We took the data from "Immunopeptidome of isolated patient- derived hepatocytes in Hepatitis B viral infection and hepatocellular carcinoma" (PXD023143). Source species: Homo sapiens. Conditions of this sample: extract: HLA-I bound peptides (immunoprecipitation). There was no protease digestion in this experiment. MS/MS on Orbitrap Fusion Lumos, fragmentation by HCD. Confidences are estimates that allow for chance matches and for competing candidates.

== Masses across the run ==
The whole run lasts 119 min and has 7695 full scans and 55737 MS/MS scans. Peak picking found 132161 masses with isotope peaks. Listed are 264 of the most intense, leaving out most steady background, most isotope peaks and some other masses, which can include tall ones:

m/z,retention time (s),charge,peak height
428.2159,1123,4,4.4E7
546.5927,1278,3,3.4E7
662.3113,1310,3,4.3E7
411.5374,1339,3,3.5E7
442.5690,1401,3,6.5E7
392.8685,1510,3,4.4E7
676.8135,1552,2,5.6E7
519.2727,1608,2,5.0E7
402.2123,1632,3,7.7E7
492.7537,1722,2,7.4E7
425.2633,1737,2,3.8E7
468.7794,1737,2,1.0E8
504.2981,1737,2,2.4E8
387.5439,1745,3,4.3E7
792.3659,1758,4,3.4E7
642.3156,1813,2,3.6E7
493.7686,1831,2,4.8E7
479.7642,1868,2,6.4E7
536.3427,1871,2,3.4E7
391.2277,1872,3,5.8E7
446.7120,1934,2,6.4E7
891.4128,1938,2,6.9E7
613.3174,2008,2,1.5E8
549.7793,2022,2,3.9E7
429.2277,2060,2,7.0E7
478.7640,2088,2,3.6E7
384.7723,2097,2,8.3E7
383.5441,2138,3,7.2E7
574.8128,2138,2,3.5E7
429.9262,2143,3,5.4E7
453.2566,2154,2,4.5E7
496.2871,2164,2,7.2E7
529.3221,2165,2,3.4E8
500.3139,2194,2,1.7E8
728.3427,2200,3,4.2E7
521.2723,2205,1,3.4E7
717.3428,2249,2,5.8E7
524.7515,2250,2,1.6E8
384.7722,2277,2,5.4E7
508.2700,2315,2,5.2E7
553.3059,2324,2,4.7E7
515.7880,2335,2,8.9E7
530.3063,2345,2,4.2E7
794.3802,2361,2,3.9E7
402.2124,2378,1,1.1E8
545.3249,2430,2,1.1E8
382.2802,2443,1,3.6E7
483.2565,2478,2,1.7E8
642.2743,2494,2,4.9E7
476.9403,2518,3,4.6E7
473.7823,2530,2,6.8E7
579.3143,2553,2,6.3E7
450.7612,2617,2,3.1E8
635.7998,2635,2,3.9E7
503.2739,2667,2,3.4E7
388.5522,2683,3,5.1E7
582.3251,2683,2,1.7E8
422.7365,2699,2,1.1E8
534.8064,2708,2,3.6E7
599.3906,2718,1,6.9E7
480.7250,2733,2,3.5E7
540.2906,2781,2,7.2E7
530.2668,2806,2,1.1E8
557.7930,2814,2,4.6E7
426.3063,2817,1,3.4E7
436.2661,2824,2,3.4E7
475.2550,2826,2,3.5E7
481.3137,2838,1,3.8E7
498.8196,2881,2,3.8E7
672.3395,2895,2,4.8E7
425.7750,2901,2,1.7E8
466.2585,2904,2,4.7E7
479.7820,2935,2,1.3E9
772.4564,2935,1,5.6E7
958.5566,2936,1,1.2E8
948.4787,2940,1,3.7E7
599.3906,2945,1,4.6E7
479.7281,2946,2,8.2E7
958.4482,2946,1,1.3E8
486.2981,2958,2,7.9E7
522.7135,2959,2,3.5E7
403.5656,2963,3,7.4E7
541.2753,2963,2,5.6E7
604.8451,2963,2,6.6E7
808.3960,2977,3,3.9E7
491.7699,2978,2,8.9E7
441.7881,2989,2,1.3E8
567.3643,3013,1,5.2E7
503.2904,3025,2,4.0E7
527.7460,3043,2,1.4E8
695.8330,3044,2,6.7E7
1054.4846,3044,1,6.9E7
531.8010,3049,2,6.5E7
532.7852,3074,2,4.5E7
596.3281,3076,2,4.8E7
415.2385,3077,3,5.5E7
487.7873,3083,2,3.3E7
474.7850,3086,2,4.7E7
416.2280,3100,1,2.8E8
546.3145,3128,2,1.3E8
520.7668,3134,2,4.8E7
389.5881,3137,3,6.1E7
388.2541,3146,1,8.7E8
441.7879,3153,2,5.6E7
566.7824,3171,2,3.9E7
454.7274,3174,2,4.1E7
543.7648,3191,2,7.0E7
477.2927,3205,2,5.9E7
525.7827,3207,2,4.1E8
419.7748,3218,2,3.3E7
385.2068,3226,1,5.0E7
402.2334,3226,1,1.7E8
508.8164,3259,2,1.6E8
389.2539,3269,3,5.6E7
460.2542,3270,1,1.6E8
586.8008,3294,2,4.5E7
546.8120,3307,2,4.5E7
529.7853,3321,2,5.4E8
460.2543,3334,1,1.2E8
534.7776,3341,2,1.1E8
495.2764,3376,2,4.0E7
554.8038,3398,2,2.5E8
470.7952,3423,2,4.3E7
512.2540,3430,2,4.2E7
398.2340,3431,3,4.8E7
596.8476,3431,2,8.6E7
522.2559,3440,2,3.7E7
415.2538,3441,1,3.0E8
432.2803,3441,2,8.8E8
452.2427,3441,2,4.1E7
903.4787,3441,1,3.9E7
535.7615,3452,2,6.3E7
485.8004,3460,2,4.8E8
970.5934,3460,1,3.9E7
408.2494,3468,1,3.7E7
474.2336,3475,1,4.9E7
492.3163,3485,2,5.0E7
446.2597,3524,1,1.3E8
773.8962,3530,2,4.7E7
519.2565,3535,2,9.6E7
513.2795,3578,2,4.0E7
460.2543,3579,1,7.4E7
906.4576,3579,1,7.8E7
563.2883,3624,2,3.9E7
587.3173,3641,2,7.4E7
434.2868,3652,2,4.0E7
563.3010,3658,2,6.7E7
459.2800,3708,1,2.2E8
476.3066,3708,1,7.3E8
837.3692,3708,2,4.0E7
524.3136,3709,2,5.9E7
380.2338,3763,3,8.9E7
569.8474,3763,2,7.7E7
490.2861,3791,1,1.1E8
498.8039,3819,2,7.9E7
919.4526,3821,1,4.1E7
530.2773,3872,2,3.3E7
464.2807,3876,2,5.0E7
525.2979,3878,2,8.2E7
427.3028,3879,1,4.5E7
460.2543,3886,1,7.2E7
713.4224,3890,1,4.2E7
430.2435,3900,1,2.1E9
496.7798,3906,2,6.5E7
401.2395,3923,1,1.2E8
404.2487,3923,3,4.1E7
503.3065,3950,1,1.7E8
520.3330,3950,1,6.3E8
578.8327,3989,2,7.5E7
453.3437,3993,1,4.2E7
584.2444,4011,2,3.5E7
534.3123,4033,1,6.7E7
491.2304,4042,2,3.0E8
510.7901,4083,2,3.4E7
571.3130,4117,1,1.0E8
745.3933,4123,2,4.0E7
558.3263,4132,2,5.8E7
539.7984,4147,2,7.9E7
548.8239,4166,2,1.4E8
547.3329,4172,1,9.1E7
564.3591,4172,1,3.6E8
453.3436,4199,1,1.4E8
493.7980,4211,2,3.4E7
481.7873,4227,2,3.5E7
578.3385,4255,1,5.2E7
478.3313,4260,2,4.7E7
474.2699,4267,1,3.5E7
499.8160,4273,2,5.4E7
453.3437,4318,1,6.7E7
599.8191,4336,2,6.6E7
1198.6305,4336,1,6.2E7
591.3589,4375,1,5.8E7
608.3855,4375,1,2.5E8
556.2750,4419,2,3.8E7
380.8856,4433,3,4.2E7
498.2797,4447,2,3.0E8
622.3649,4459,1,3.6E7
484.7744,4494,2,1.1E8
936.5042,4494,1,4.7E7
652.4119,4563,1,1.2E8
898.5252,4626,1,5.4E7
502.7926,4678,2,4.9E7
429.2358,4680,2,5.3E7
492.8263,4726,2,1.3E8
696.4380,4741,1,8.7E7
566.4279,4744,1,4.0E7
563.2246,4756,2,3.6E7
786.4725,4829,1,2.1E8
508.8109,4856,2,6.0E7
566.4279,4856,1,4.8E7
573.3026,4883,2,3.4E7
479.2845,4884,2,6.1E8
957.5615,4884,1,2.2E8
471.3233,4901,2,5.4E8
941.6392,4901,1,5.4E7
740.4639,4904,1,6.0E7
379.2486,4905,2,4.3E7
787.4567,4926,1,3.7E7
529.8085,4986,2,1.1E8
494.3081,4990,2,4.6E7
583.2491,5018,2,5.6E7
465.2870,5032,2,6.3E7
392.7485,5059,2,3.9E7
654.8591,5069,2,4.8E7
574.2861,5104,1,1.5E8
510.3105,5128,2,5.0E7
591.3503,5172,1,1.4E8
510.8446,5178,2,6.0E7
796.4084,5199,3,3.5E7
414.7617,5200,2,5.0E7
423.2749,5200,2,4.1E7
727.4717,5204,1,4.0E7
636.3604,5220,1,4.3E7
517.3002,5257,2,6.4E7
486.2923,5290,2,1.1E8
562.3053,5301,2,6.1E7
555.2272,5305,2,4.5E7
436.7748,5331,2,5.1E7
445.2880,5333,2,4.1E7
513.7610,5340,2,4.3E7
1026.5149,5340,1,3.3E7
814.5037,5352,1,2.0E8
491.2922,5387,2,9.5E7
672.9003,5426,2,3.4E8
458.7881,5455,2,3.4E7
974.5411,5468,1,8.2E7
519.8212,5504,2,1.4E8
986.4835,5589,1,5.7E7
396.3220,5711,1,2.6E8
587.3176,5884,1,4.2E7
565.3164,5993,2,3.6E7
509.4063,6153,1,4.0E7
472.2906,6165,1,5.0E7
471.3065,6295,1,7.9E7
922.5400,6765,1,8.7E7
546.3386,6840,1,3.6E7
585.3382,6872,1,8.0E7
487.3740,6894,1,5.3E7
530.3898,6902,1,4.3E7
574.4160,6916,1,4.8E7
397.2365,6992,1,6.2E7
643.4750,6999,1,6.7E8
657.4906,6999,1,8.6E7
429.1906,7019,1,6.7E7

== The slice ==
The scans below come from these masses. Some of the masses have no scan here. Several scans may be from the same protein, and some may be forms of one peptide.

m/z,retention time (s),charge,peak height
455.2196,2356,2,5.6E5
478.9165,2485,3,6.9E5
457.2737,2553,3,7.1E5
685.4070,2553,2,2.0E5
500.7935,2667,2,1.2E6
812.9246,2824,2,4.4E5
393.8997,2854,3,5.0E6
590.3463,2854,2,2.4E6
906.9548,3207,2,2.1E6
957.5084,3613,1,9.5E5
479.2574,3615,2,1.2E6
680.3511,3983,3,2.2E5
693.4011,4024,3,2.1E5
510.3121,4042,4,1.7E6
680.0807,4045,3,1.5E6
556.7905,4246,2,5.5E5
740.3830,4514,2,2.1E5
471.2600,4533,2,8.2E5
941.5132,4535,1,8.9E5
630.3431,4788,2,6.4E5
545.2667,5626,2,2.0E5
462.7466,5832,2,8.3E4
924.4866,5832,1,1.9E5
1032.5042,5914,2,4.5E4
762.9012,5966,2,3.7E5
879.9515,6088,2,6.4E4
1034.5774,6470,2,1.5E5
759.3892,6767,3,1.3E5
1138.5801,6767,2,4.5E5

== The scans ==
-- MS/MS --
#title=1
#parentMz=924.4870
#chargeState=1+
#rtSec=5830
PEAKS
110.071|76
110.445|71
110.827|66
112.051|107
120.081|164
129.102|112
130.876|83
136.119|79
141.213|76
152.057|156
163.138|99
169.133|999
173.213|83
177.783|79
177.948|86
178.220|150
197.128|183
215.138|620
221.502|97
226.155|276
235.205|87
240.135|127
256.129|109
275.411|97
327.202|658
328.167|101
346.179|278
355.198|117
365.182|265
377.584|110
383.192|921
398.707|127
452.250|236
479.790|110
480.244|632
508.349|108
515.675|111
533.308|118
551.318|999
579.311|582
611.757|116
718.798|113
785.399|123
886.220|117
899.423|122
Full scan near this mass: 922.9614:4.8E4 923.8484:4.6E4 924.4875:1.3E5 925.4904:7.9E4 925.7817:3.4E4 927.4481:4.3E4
Matched peaks:
a2 197.13
y2 215.14
int(TGP) 256.13
y3-H2O 328.17
y3 346.18
a4 355.20
b4-H2O 365.18
b4 383.19
a5 452.25
b5 480.24
a6 551.32
b6 579.31
Best match: [-17.0265]-QLTGPVMPV
ID confidence: 99%

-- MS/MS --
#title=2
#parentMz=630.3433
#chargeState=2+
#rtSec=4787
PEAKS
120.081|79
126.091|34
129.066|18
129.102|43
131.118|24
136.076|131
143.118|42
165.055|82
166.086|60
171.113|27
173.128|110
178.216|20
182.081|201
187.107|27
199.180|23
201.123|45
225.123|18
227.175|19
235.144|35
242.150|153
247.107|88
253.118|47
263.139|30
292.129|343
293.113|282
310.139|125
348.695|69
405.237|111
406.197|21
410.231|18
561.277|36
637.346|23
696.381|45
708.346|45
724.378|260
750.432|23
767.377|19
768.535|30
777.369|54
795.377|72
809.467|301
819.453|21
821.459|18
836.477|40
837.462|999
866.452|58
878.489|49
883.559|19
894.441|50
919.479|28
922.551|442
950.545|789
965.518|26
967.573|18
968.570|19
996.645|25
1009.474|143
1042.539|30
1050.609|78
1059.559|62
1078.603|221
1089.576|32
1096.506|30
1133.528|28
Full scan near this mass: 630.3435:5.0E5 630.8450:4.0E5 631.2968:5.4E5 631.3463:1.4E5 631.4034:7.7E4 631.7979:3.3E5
Matched peaks:
Imm-F 120.08
Imm-Y 136.08
a2 173.13
y1 182.08
int(II-CO) 199.18
b2 201.12
int(II) 227.18
int(IQ) 242.15
y2-H2O 292.13
y2-NH3 293.11
y2 310.14
y3-NH3 406.20
b7-H2O++ 410.23
a6 696.38
b6 724.38
a7 809.47
b7-H2O 819.45
b7 837.46
a8 922.55
b8 950.55
y8-NH3 1042.54
a9 1050.61
y8 1059.56
b9 1078.60
Best match: SIFRGYIIQY
ID confidence: 99%
Another precursor seems to contribute: RQFEFSVDSF (2+), giving y1 166.09, y2 253.12, b4 561.28, b5 708.35, b6 795.38, b7 894.44, b8 1009.47, b9 1096.51

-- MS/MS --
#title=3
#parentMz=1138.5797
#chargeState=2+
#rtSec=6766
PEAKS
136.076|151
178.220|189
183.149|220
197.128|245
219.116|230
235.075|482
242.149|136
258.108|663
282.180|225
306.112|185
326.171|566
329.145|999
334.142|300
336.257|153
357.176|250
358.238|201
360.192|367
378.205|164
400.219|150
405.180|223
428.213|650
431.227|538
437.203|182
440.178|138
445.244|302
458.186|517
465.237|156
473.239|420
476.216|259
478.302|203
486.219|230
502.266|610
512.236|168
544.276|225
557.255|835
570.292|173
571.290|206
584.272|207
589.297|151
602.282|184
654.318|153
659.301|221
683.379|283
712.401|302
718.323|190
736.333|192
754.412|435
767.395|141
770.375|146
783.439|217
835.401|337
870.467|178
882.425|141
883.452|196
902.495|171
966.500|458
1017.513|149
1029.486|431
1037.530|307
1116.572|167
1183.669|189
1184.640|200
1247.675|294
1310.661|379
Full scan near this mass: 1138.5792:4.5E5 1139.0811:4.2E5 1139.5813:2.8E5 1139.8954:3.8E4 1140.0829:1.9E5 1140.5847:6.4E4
Matched peaks:
Imm-Y 136.08
int(AAV) 242.15
b3 258.11
int(PIA) 282.18
int(ASM[+15.9949]) 306.11
int(VEP) 326.17
b4 329.15
int(SM[+15.9949]V) 334.14
int(DAAV) 357.18
y3-H2O 360.19
y3 378.21
a5 400.22
int(ASM[+15.9949]V) 405.18
b5 428.21
int(APVY) 431.23
y4 465.24
int(PIDF) 473.24
int(PIAPV) 478.30
int(PVYAA) 502.27
b6 557.26
int(PIDFP) 570.29
y6-H2O 589.30
int(PIDFPI) 683.38
b8 767.40
y7 770.38
b9 882.43
y9-CH4SO 902.50
y9 966.50
b10 1029.49
y10 1037.53
y12-CH4SO 1183.67
y12 1247.68
b13 1310.66
Best match: ADAAVEPIDFPIAPVYAASM[+15.9949]VL
ID confidence: 99%

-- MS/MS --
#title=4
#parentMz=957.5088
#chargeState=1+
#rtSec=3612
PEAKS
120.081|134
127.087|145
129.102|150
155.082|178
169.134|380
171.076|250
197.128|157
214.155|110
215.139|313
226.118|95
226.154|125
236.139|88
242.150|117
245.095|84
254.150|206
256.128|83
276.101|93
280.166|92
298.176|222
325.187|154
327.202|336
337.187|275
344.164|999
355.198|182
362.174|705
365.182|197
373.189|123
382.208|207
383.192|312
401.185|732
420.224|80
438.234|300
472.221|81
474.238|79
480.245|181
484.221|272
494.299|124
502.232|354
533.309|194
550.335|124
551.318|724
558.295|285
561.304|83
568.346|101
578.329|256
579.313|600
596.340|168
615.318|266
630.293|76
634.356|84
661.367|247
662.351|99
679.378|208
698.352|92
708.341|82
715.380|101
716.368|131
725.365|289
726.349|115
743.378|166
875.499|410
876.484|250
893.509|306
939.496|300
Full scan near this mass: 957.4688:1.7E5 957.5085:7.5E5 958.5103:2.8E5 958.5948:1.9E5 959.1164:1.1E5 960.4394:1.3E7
Matched peaks:
y2-H2O 197.13
a2 214.16
y2 215.14
b2 242.15
int(GPV) 254.15
int(TGP) 256.13
y3-CH4SO 298.18
y3-H2O 344.16
int(TGPV) 355.20
y3 362.17
b4-H2O 382.21
b4-NH3 383.19
int(GPVM[+15.9949]) 401.19
b5-NH3 480.25
y5-CH4SO 494.30
y6-CH4SO 551.32
y5 558.30
a6 568.35
b6-H2O 578.33
b6-NH3 579.31
b6 596.34
y6 615.32
b7-CH4SO 679.38
y7-H2O 698.35
a7 715.38
y7 716.37
b7-H2O 725.37
b7-NH3 726.35
b7 743.38
p-CH4SO 893.51
p-H2O 939.50
Best match: QLTGPVM[+15.9949]PV
ID confidence: 99%

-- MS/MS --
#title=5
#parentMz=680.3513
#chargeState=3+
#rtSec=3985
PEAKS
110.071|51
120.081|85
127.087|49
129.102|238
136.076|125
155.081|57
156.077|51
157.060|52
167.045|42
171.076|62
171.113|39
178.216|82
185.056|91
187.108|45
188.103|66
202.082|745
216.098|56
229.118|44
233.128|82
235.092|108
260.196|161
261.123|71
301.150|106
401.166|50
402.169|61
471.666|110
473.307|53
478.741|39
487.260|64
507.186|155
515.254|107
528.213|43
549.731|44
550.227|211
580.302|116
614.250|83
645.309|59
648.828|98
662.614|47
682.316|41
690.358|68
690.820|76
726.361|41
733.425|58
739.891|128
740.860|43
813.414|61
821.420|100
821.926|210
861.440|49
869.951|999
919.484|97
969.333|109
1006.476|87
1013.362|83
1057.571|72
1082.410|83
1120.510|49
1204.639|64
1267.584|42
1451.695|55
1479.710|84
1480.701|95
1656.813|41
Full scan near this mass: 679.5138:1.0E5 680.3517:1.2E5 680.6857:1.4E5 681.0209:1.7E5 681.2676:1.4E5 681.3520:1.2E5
Matched peaks:
Imm-Y 136.08
b2-NH3 185.06
b2 202.08
int(PY-CO) 233.13
y2 260.20
int(PY) 261.12
b3 301.15
y5 473.31
y16+++ 580.30
y13++ 690.36
y7 733.43
y14++ 739.89
y15++ 821.42
y16-NH3++ 861.44
y16++ 869.95
y17++ 919.48
Best match: SNVPYVMNRGSTPYGGVKL
ID confidence: 90%

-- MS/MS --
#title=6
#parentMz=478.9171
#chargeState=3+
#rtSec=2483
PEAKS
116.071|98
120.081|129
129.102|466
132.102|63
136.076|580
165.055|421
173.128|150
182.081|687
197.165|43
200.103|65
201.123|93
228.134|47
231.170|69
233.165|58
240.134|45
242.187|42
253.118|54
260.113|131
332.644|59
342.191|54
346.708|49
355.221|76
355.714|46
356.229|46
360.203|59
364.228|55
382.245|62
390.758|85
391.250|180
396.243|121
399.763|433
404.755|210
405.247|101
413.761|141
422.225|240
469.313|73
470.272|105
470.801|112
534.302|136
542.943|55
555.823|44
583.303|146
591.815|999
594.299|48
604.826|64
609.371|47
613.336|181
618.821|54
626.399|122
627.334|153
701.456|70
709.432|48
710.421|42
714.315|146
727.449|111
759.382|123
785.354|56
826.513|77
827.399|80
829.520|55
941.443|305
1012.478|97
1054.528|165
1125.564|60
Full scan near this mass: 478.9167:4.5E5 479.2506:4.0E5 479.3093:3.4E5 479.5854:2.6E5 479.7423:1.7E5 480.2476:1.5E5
Matched peaks:
Imm-Y 136.08
y1 182.08
b2 242.19
y2 253.12
int(ARN) 342.19
b3 356.23
b4 469.31
b8++ 470.27
b9++ 534.30
b10-NH3++ 583.30
b10++ 591.82
b11-NH3++ 618.82
b11++ 627.33
Best match: KLNIARNEQDAY
ID confidence: 99%

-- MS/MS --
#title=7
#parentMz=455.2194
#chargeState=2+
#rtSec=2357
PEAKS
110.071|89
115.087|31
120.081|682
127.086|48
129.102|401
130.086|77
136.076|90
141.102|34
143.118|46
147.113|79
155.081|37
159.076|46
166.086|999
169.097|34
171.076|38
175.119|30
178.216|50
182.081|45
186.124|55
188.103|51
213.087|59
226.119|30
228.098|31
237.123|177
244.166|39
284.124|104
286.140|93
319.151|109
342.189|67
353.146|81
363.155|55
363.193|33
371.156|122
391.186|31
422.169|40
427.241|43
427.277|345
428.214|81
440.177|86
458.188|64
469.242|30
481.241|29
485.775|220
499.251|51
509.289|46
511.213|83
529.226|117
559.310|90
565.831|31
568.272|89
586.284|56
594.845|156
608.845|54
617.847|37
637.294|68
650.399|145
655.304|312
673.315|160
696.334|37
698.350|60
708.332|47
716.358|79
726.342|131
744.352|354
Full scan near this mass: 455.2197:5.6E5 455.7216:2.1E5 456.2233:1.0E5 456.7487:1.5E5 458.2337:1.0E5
Matched peaks:
Imm-F 120.08
int(AS) 159.08
y1 166.09
int(PD) 213.09
y2 237.12
int(PDA) 284.12
int(SPDA) 371.16
b4 428.21
int(PDASS) 458.19
b5-H2O 481.24
b5 499.25
int(PDASSA) 529.23
b6-H2O 568.27
b6 586.28
b7-H2O 655.30
b7 673.32
a8 716.36
b8-H2O 726.34
b8 744.35
Best match: KSPDASSAF
ID confidence: 99%

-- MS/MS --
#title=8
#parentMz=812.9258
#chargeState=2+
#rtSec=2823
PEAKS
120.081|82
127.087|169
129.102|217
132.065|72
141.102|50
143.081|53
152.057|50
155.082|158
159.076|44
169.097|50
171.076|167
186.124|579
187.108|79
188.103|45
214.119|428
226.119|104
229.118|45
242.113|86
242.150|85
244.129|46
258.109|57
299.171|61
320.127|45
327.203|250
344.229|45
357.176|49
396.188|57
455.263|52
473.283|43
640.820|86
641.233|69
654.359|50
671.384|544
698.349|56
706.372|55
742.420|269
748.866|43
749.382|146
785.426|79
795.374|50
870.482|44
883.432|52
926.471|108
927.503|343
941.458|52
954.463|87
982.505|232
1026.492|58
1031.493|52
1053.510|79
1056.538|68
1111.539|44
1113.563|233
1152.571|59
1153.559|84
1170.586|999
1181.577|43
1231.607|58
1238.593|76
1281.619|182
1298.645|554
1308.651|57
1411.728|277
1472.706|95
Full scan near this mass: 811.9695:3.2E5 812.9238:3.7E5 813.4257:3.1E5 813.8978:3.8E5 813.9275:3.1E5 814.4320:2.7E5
Matched peaks:
int(AP-CO) 141.10
int(AP) 169.10
a2 186.12
b2 214.12
int(LQ) 242.15
y3-H2O 299.17
b3 327.20
b4 455.26
y4 473.28
y13-H2O++ 640.82
y6-NH3 654.36
y6 671.38
b7 698.35
y14++ 706.37
y7 742.42
y8 870.48
b9 883.43
a10 926.47
y9 927.50
b10 954.46
y10 1056.54
y11 1113.56
b12 1152.57
y12-NH3 1153.56
y12 1170.59
y13-NH3 1281.62
y13 1298.65
y14 1411.73
Best match: NVLQGGEGQAPTRQAV
ID confidence: 99%

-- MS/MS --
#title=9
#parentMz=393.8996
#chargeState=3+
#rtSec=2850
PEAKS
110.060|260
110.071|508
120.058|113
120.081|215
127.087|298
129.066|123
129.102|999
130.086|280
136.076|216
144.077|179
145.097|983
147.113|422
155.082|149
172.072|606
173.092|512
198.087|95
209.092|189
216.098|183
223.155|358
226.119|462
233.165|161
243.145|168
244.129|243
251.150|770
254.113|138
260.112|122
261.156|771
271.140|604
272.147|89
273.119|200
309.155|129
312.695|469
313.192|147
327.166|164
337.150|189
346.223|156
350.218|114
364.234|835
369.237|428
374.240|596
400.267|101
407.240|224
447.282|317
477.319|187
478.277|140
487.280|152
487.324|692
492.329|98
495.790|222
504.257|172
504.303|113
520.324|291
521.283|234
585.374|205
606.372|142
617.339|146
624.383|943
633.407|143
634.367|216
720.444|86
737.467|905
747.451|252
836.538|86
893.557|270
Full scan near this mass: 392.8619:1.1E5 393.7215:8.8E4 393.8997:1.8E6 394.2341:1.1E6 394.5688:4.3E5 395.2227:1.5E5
Matched peaks:
Imm-H 110.07
y1-H2O 129.10
y1-NH3 130.09
int(NG-CO) 144.08
a2 145.10
y1 147.11
b2-H2O 155.08
int(NG) 172.07
b2 173.09
int(TN-H2O) 198.09
int(TN) 216.10
int(IH-CO) 223.16
y2-H2O 243.15
y2-NH3 244.13
int(IH) 251.15
y2 261.16
int(NGV) 271.14
int(TNG) 273.12
y5++ 312.70
int(VIH) 350.22
int(IHI) 364.23
y6++ 369.24
y3 374.24
int(GVIH) 407.24
y8++ 447.28
int(IHII) 477.32
int(HIIN) 478.28
y4 487.32
y9-NH3++ 495.79
y9++ 504.30
y5 624.38
y6-NH3 720.44
y6 737.47
y7 836.54
y8 893.56
Best match: ATNGVIHIINK
ID confidence: 99%

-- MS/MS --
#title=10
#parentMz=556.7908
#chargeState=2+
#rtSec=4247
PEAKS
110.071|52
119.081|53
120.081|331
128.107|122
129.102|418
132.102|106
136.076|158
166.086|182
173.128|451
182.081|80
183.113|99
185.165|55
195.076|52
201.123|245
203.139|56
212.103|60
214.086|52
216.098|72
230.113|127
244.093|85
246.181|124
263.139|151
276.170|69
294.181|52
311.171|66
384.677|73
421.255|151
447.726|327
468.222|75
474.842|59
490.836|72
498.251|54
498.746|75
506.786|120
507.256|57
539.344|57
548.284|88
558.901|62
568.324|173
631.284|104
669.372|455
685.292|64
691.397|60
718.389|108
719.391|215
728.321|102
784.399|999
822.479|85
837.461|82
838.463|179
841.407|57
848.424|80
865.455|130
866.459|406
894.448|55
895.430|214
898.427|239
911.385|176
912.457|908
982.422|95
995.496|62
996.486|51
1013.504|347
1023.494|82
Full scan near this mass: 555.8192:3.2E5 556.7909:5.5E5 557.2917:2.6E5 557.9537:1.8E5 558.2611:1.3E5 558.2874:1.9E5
Matched peaks:
Imm-F 120.08
y1 166.09
a2 173.13
b2-H2O 183.11
b2 201.12
int(TQ-H2O) 212.10
int(QD-CO) 216.10
int(TQ) 230.11
int(QD) 244.09
b3-H2O 311.17
y3 421.26
y7-H2O++ 447.73
y8-H2O++ 498.25
y8-NH3++ 498.75
y8++ 507.26
y4 568.32
y5 669.37
y6 784.40
b7 848.42
y7-H2O 894.45
y7-NH3 895.43
y7 912.46
y8-H2O 995.50
y8-NH3 996.49
y8 1013.50
Best match: VTQDTFRVF
ID confidence: 99%

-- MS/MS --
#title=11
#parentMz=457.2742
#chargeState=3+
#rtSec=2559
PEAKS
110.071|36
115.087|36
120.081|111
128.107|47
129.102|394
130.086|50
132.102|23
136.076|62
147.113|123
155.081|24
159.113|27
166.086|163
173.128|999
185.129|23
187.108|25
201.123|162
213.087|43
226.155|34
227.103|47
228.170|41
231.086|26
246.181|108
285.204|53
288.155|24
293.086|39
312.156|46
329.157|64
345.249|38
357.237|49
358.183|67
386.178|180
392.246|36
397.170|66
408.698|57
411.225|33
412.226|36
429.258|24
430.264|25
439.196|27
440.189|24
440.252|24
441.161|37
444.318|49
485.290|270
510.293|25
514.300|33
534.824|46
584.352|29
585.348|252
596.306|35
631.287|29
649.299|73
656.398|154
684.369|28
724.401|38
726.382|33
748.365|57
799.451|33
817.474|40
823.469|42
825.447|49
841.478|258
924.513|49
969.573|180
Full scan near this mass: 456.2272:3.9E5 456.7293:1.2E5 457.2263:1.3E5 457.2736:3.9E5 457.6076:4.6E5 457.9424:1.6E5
Matched peaks:
y1-H2O 129.10
y1-NH3 130.09
y1 147.11
y3++ 173.13
b2 201.12
int(PD) 213.09
y2-H2O 228.17
y2 246.18
int(PDV) 312.16
y3 345.25
int(PDVV) 411.23
y4 444.32
y9++ 485.29
int(PDVVV) 510.29
y10++ 534.82
y11++ 585.35
y6 656.40
y8-H2O 823.47
y8 841.48
y9 969.57
Best match: TVTVKGQPDVVVK
ID confidence: 99%

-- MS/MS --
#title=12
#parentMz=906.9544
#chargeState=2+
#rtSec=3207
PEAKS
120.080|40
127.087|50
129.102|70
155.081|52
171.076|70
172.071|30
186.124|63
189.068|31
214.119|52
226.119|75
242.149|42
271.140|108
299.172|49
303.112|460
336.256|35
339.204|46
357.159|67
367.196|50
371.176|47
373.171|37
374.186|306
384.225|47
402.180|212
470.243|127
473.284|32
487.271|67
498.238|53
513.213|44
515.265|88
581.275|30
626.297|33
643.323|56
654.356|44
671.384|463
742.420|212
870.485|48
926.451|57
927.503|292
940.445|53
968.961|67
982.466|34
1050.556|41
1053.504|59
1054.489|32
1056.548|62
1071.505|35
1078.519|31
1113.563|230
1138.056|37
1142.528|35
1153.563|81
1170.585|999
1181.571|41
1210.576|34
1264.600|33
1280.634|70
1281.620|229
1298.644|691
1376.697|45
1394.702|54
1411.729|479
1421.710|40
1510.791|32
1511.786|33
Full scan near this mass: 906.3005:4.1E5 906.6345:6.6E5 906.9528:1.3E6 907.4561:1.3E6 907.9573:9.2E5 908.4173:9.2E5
Against scan 8, this peptide measures about 188.06 Da heavier. Shared peaks include that scan's y7, y8, y9, y10, y11, y12, y13 and y14. Moved by the same mass: that scan's b2 to 402.18 (b4 here), b3 to 515.27 (b5 here), b4 to 643.32 (b6 here), b10 to 1142.53 (b12 here).
Matched peaks:
int(GN) 172.07
int(NV-CO) 186.12
b2 189.07
int(NV) 214.12
int(LQ) 242.15
int(GNV) 271.14
y3-H2O 299.17
b3 303.11
a4 374.19
int(GNVL) 384.23
b4 402.18
y4 473.28
a5 487.27
b5-NH3 498.24
b5 515.27
b6-NH3 626.30
b6 643.32
y6-NH3 654.36
y6 671.38
y7 742.42
y8 870.49
y9 927.50
y10 1056.55
y11 1113.56
b12 1142.53
y12-NH3 1153.56
y12 1170.59
y13-H2O 1280.63
y13-NH3 1281.62
y13 1298.64
y14-NH3 1394.70
y14 1411.73
y15 1510.79
y15 iso1 1511.79
Best match: MGNVLQGGEGQAPTRQAV
ID confidence: 99%

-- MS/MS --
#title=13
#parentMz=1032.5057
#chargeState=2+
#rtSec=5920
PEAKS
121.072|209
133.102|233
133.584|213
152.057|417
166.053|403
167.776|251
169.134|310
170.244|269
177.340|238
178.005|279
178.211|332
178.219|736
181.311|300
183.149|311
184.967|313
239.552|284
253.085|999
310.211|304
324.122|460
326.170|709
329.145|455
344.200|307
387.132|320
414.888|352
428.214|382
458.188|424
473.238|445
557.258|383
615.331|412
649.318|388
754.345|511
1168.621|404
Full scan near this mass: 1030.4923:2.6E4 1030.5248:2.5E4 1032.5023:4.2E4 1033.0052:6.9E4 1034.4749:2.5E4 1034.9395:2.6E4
Against scan 3, this peptide measures about 212.15 Da lighter. Recurring here: scan 3's b4, b5 and b6. Moved by the same mass: scan 3's y3 to 166.05 (y1 here), y4 to 253.09 (y2 here), y9 to 754.35 (y7 here).
Matched peaks:
y1 166.05
y2 253.09
y3 324.12
int(VEP) 326.17
b4 329.15
b5 428.21
int(PIDF) 473.24
b6 557.26
y7 754.35
Best match: ADAAVEPIDFPIAPVYAASM[+15.9949]
ID confidence: 90%

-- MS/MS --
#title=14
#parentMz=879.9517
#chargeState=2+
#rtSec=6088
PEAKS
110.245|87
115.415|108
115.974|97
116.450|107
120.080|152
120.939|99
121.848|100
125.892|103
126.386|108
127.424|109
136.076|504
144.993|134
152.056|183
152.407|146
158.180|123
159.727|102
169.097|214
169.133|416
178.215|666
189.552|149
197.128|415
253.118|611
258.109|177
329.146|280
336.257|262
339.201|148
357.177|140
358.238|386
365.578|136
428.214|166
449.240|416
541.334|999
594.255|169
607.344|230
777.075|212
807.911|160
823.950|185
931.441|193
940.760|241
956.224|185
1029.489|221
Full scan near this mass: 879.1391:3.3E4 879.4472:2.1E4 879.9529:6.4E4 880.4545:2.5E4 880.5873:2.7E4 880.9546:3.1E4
Relative to scan 13, the neutral mass is about 305.11 Da lighter. The peaks in common include scan 13's b4 and b5. Shifted by that mass: that scan's y7 to 449.24 (y4 here).
Matched peaks:
Imm-F 120.08
Imm-Y 136.08
y2 253.12
b3 258.11
b4 329.15
int(DAAV) 357.18
b5 428.21
y4 449.24
b10 1029.49
Best match: ADAAVEPIDFPIAPVYA
ID confidence: 90%

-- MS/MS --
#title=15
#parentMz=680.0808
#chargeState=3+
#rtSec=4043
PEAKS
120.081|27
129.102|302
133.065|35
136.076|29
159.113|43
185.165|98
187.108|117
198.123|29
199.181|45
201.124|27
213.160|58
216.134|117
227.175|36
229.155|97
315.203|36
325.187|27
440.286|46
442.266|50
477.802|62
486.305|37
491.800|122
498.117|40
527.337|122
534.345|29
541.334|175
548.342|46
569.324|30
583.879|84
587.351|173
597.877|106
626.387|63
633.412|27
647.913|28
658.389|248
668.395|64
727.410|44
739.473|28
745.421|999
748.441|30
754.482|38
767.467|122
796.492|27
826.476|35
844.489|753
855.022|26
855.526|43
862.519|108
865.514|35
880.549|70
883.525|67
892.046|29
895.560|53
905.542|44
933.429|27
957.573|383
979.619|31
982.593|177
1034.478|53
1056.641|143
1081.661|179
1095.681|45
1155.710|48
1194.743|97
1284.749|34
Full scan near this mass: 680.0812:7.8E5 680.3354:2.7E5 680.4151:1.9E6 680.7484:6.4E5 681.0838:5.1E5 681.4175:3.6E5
Matched peaks:
a2 159.11
int(VI-CO) 185.17
b2 187.11
int(SK-H2O) 198.12
int(VI) 213.16
int(SK) 216.13
y2 229.16
b3 315.20
int(KPTL) 440.29
b8++ 442.27
y4 486.31
b9++ 491.80
b10++ 541.33
y5 587.35
b11++ 597.88
b6 626.39
y6 658.39
int(PTLKEV) 668.40
y7-H2O 727.41
y7 745.42
b7 754.48
y8-H2O 826.48
y8 844.49
b16++ 855.02
a8 855.53
y16++ 862.52
b8-H2O 865.51
b8 883.53
b17++ 905.54
y9 957.57
b9 982.59
y10 1056.64
b10 1081.66
y11 1155.71
b11 1194.74
y12 1284.75
Best match: VSKPTLKEVVIVSATRTPI
ID confidence: 99%

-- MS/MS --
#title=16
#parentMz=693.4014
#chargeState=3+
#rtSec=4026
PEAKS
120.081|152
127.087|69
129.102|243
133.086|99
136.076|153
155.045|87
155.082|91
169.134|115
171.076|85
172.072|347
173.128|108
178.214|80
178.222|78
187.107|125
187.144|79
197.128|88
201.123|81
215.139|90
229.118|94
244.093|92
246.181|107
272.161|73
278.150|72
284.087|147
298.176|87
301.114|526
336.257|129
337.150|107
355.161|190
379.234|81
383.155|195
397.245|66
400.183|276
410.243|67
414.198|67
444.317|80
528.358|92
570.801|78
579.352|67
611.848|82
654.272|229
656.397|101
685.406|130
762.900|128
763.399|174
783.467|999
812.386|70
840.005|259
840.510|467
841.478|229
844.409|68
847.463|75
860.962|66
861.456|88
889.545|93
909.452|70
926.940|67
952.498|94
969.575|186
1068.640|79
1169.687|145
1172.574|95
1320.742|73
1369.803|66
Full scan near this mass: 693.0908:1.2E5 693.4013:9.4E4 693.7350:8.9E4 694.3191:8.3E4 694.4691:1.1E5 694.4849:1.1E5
Compared with scan 11, this peptide measures about 708.38 Da heavier. Recurring here: scan 11's y2, y3++, y4, y6, y8 and y9.
Matched peaks:
y1-H2O 129.10
b2-NH3 155.05
int(PV-CO) 169.13
b2 172.07
y3++ 173.13
int(PV) 197.13
int(VT) 201.12
int(EV) 229.12
int(NE) 244.09
y2 246.18
b3-NH3 284.09
int(PVT) 298.18
b3 301.11
b4-NH3 383.16
int(PVTV) 397.25
b4 400.18
y4 444.32
y6 656.40
y13++ 685.41
y15++ 783.47
y16++ 840.01
y16++ iso1 840.51
y8 841.48
y17++ 889.55
y9 969.58
y10 1068.64
y11 1169.69
y13 1369.80
Best match: GNEVIPVTVTVKGQPDVVVK
ID confidence: 99%

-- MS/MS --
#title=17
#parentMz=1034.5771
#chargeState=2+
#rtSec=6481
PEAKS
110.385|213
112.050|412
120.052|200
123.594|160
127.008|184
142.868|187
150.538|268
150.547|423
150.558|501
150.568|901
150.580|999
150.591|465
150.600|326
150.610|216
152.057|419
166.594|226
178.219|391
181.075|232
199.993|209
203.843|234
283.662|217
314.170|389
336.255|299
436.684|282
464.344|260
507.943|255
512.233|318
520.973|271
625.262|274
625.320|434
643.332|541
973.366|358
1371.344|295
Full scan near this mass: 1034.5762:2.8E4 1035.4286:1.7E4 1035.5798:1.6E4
Matched peaks: none made
Best match: unknown

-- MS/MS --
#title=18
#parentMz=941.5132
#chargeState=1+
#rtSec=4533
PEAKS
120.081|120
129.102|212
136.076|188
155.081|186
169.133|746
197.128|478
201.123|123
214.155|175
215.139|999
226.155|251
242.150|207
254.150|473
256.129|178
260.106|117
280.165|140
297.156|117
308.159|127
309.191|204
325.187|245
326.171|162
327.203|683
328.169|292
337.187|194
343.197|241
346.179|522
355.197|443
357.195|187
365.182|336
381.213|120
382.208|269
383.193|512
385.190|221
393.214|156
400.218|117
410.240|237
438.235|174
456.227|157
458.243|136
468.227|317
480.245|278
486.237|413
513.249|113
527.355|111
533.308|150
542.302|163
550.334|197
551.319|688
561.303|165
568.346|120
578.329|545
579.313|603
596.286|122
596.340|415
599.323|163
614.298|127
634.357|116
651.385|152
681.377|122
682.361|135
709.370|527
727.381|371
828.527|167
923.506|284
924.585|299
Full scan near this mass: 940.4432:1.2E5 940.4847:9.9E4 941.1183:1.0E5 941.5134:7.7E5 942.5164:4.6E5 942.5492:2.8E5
Compared with scan 4, the neutral mass is about 16.00 Da lighter. Shared peaks include that scan's b2, b6 and y2. Shifted by that mass: that scan's b7 to 727.38, y3 to 346.18, y5 to 542.30, y6 to 599.32.
Matched peaks:
y2-H2O 197.13
a2 214.16
y2 215.14
b2 242.15
int(GPV) 254.15
int(TGP) 256.13
y3-H2O 328.17
b3 343.20
y3 346.18
int(TGPV) 355.20
b4-H2O 382.21
b4-NH3 383.19
int(GPVM) 385.19
b4 400.22
b5-NH3 480.25
y5 542.30
a6 568.35
b6-H2O 578.33
b6-NH3 579.31
b6 596.34
y6 599.32
y7-H2O 682.36
b7-H2O 709.37
b7 727.38
p-H2O 923.51
Best match: QLTGPVMPV
ID confidence: 99%

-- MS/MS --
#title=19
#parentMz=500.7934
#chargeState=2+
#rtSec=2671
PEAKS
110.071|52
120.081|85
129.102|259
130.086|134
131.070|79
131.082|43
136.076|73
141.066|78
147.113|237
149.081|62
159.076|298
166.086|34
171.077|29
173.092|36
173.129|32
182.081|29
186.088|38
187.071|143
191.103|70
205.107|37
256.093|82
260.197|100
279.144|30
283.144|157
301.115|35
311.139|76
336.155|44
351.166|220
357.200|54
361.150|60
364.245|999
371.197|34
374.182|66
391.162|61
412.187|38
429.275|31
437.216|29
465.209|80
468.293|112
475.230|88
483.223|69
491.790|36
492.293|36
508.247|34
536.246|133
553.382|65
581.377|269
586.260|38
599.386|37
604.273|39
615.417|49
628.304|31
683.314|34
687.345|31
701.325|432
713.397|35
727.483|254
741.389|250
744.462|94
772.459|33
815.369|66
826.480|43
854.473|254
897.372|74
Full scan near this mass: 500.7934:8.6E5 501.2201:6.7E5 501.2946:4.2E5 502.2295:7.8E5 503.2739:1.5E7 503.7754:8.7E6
Matched peaks:
y1-H2O 129.10
y1-NH3 130.09
a2 131.08
b2-H2O 141.07
y1 147.11
b2 159.08
b3-H2O 256.09
y2 260.20
y6++ 364.25
b7++ 371.20
int(PRTI) 468.29
p-H2O++ 491.79
p-H2O++ iso1 492.29
int(PRTIL) 581.38
b6 628.30
a7 713.40
y6 727.48
b7 741.39
a8 826.48
b8 854.47
Best match: GTDPRTILK
ID confidence: 99%

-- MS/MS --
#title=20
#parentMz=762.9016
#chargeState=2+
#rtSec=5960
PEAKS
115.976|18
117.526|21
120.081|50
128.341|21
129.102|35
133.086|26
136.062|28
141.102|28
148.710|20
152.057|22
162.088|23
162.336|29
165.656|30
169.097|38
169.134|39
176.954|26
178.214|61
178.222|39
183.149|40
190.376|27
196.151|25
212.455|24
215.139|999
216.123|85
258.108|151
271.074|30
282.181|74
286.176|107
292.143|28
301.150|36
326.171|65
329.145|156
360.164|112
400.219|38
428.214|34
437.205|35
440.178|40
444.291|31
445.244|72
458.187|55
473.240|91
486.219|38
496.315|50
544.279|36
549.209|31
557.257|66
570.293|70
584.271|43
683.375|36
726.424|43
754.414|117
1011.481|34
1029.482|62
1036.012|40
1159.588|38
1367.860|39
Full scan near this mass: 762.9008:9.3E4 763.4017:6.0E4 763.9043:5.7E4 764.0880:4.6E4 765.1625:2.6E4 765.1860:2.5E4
Relative to scan 14, the neutral mass is about 234.10 Da lighter. Recurring here: scan 14's b3, b4, b5 and b10. Shifted by that mass: that scan's y4 to 215.14 (y2 here).
Matched peaks:
Imm-F 120.08
int(AP-CO) 141.10
int(AP) 169.10
y2 215.14
b3 258.11
int(PIA) 282.18
y3 286.18
a4 301.15
int(VEP) 326.17
b4 329.15
a5 400.22
b5 428.21
int(PIDF) 473.24
y5 496.32
b6 557.26
int(PIDFP) 570.29
int(PIDFPI) 683.38
b10-H2O 1011.48
b10 1029.48
Best match: ADAAVEPIDFPIAPV
ID confidence: 99%

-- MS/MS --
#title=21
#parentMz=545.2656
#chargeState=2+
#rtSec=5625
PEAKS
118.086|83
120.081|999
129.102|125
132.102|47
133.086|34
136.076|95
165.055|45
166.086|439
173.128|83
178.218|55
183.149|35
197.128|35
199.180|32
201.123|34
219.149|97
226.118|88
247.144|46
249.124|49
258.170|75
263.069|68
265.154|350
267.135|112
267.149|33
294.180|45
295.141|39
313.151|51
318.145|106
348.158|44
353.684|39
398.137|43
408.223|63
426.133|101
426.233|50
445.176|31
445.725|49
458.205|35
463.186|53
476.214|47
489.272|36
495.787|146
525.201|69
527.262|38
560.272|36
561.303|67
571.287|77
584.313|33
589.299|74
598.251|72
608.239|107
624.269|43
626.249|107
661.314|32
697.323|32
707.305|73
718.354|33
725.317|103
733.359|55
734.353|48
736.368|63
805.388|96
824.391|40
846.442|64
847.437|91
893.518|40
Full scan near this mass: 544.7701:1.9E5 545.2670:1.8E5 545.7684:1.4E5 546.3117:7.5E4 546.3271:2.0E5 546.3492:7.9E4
Matched peaks:
Imm-F 120.08
Imm-Y 136.08
y1 166.09
y2-H2O 249.12
y2 267.14
int(PQS-H2O) 295.14
int(PQS) 313.15
int(PQSI) 426.23
b4-H2O 458.21
b4 476.21
a5 561.30
b5-H2O 571.29
b5 589.30
b6-H2O 718.35
b6 736.37
b7-H2O 805.39
Best match: YPQSIFSTF
ID confidence: 99%

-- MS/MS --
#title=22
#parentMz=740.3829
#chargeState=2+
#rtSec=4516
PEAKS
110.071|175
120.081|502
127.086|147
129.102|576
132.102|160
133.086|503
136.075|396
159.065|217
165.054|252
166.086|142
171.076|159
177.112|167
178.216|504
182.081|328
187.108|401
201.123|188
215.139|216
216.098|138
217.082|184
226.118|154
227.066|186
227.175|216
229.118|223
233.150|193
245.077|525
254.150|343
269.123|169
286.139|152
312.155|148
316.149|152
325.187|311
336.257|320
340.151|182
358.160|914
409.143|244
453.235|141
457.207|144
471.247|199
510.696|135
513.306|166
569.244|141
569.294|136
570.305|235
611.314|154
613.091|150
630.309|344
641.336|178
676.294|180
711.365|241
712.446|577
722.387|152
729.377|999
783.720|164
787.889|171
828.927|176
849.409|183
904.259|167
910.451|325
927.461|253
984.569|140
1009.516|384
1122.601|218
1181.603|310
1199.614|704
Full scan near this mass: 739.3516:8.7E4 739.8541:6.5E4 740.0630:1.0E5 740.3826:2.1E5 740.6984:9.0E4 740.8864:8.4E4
Matched peaks:
Imm-Y 136.08
y1 182.08
a2 217.08
b2-H2O 227.07
b2 245.08
int(DGL) 286.14
int(TDV) 316.15
b3-H2O 340.15
b3 358.16
b4-H2O 453.24
b4 471.25
b12-NH3++ 641.34
y8 910.45
y9 1009.52
y10 1122.60
b11-H2O 1181.60
b11 1199.61
Best match: EDLIVKDGLTDVY
ID confidence: 99%

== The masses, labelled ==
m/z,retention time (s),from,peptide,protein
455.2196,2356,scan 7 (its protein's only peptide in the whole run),KSPDASSAF,GLE1 (rests on one peptide)
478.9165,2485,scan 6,KLNIARNEQDAY,ACAT1
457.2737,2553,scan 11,TVTVKGQPDVVVK,ACAT1
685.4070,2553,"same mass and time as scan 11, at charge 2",TVTVKGQPDVVVK,ACAT1
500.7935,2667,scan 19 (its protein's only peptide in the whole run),GTDPRTILK,SIRT1 (rests on one peptide)
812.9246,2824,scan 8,NVLQGGEGQAPTRQAV,ACAT1
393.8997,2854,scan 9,ATNGVIHIINK,STAB2
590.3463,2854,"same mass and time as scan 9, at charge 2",ATNGVIHIINK,STAB2
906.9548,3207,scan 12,MGNVLQGGEGQAPTRQAV,ACAT1
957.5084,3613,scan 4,QLTGPVM[+15.9949]PV,RPL13
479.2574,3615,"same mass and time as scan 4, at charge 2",QLTGPVM[+15.9949]PV,RPL13
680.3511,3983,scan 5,SNVPYVMNRGSTPYGGVKL,ACAT1
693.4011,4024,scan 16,GNEVIPVTVTVKGQPDVVVK,ACAT1
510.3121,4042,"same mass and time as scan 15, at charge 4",VSKPTLKEVVIVSATRTPI,ACAT1
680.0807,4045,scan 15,VSKPTLKEVVIVSATRTPI,ACAT1
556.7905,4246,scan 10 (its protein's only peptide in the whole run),VTQDTFRVF,"ITIH4 of Bos taurus, a contaminant (rests on one peptide)"
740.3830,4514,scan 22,EDLIVKDGLTDVY,ACAT1
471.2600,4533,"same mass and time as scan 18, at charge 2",QLTGPVMPV,RPL13
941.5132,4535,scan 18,QLTGPVMPV,RPL13
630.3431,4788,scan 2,SIFRGYIIQY,STAB2
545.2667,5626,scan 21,YPQSIFSTF,SBF2
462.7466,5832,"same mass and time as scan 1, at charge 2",[-17.0265]-QLTGPVMPV,RPL13
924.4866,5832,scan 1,[-17.0265]-QLTGPVMPV,RPL13
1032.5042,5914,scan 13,ADAAVEPIDFPIAPVYAASM[+15.9949],ACAT1
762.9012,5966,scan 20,ADAAVEPIDFPIAPV,ACAT1
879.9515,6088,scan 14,ADAAVEPIDFPIAPVYA,ACAT1
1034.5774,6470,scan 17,not assigned,-
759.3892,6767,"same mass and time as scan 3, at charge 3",ADAAVEPIDFPIAPVYAASM[+15.9949]VL,ACAT1
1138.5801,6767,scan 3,ADAAVEPIDFPIAPVYAASM[+15.9949]VL,ACAT1

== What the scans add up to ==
- Scans 2 and 9: 2 peptides of Stabilin-2 (STAB2, Q8WWQ8). These scans cover residues 1115-1125 and 1151-1160 of its 2551 residues.
- Scans 3, 5, 6, 8, 11, 12, 13, 14, 15, 16, 20 and 22: 12 peptides of Acetyl-CoA acetyltransferase, mitochondrial (ACAT1, P24752). These scans cover residues 34-52, 91-108, 157-188, 203-214, 232-251 and 316-337 of its 427 residues.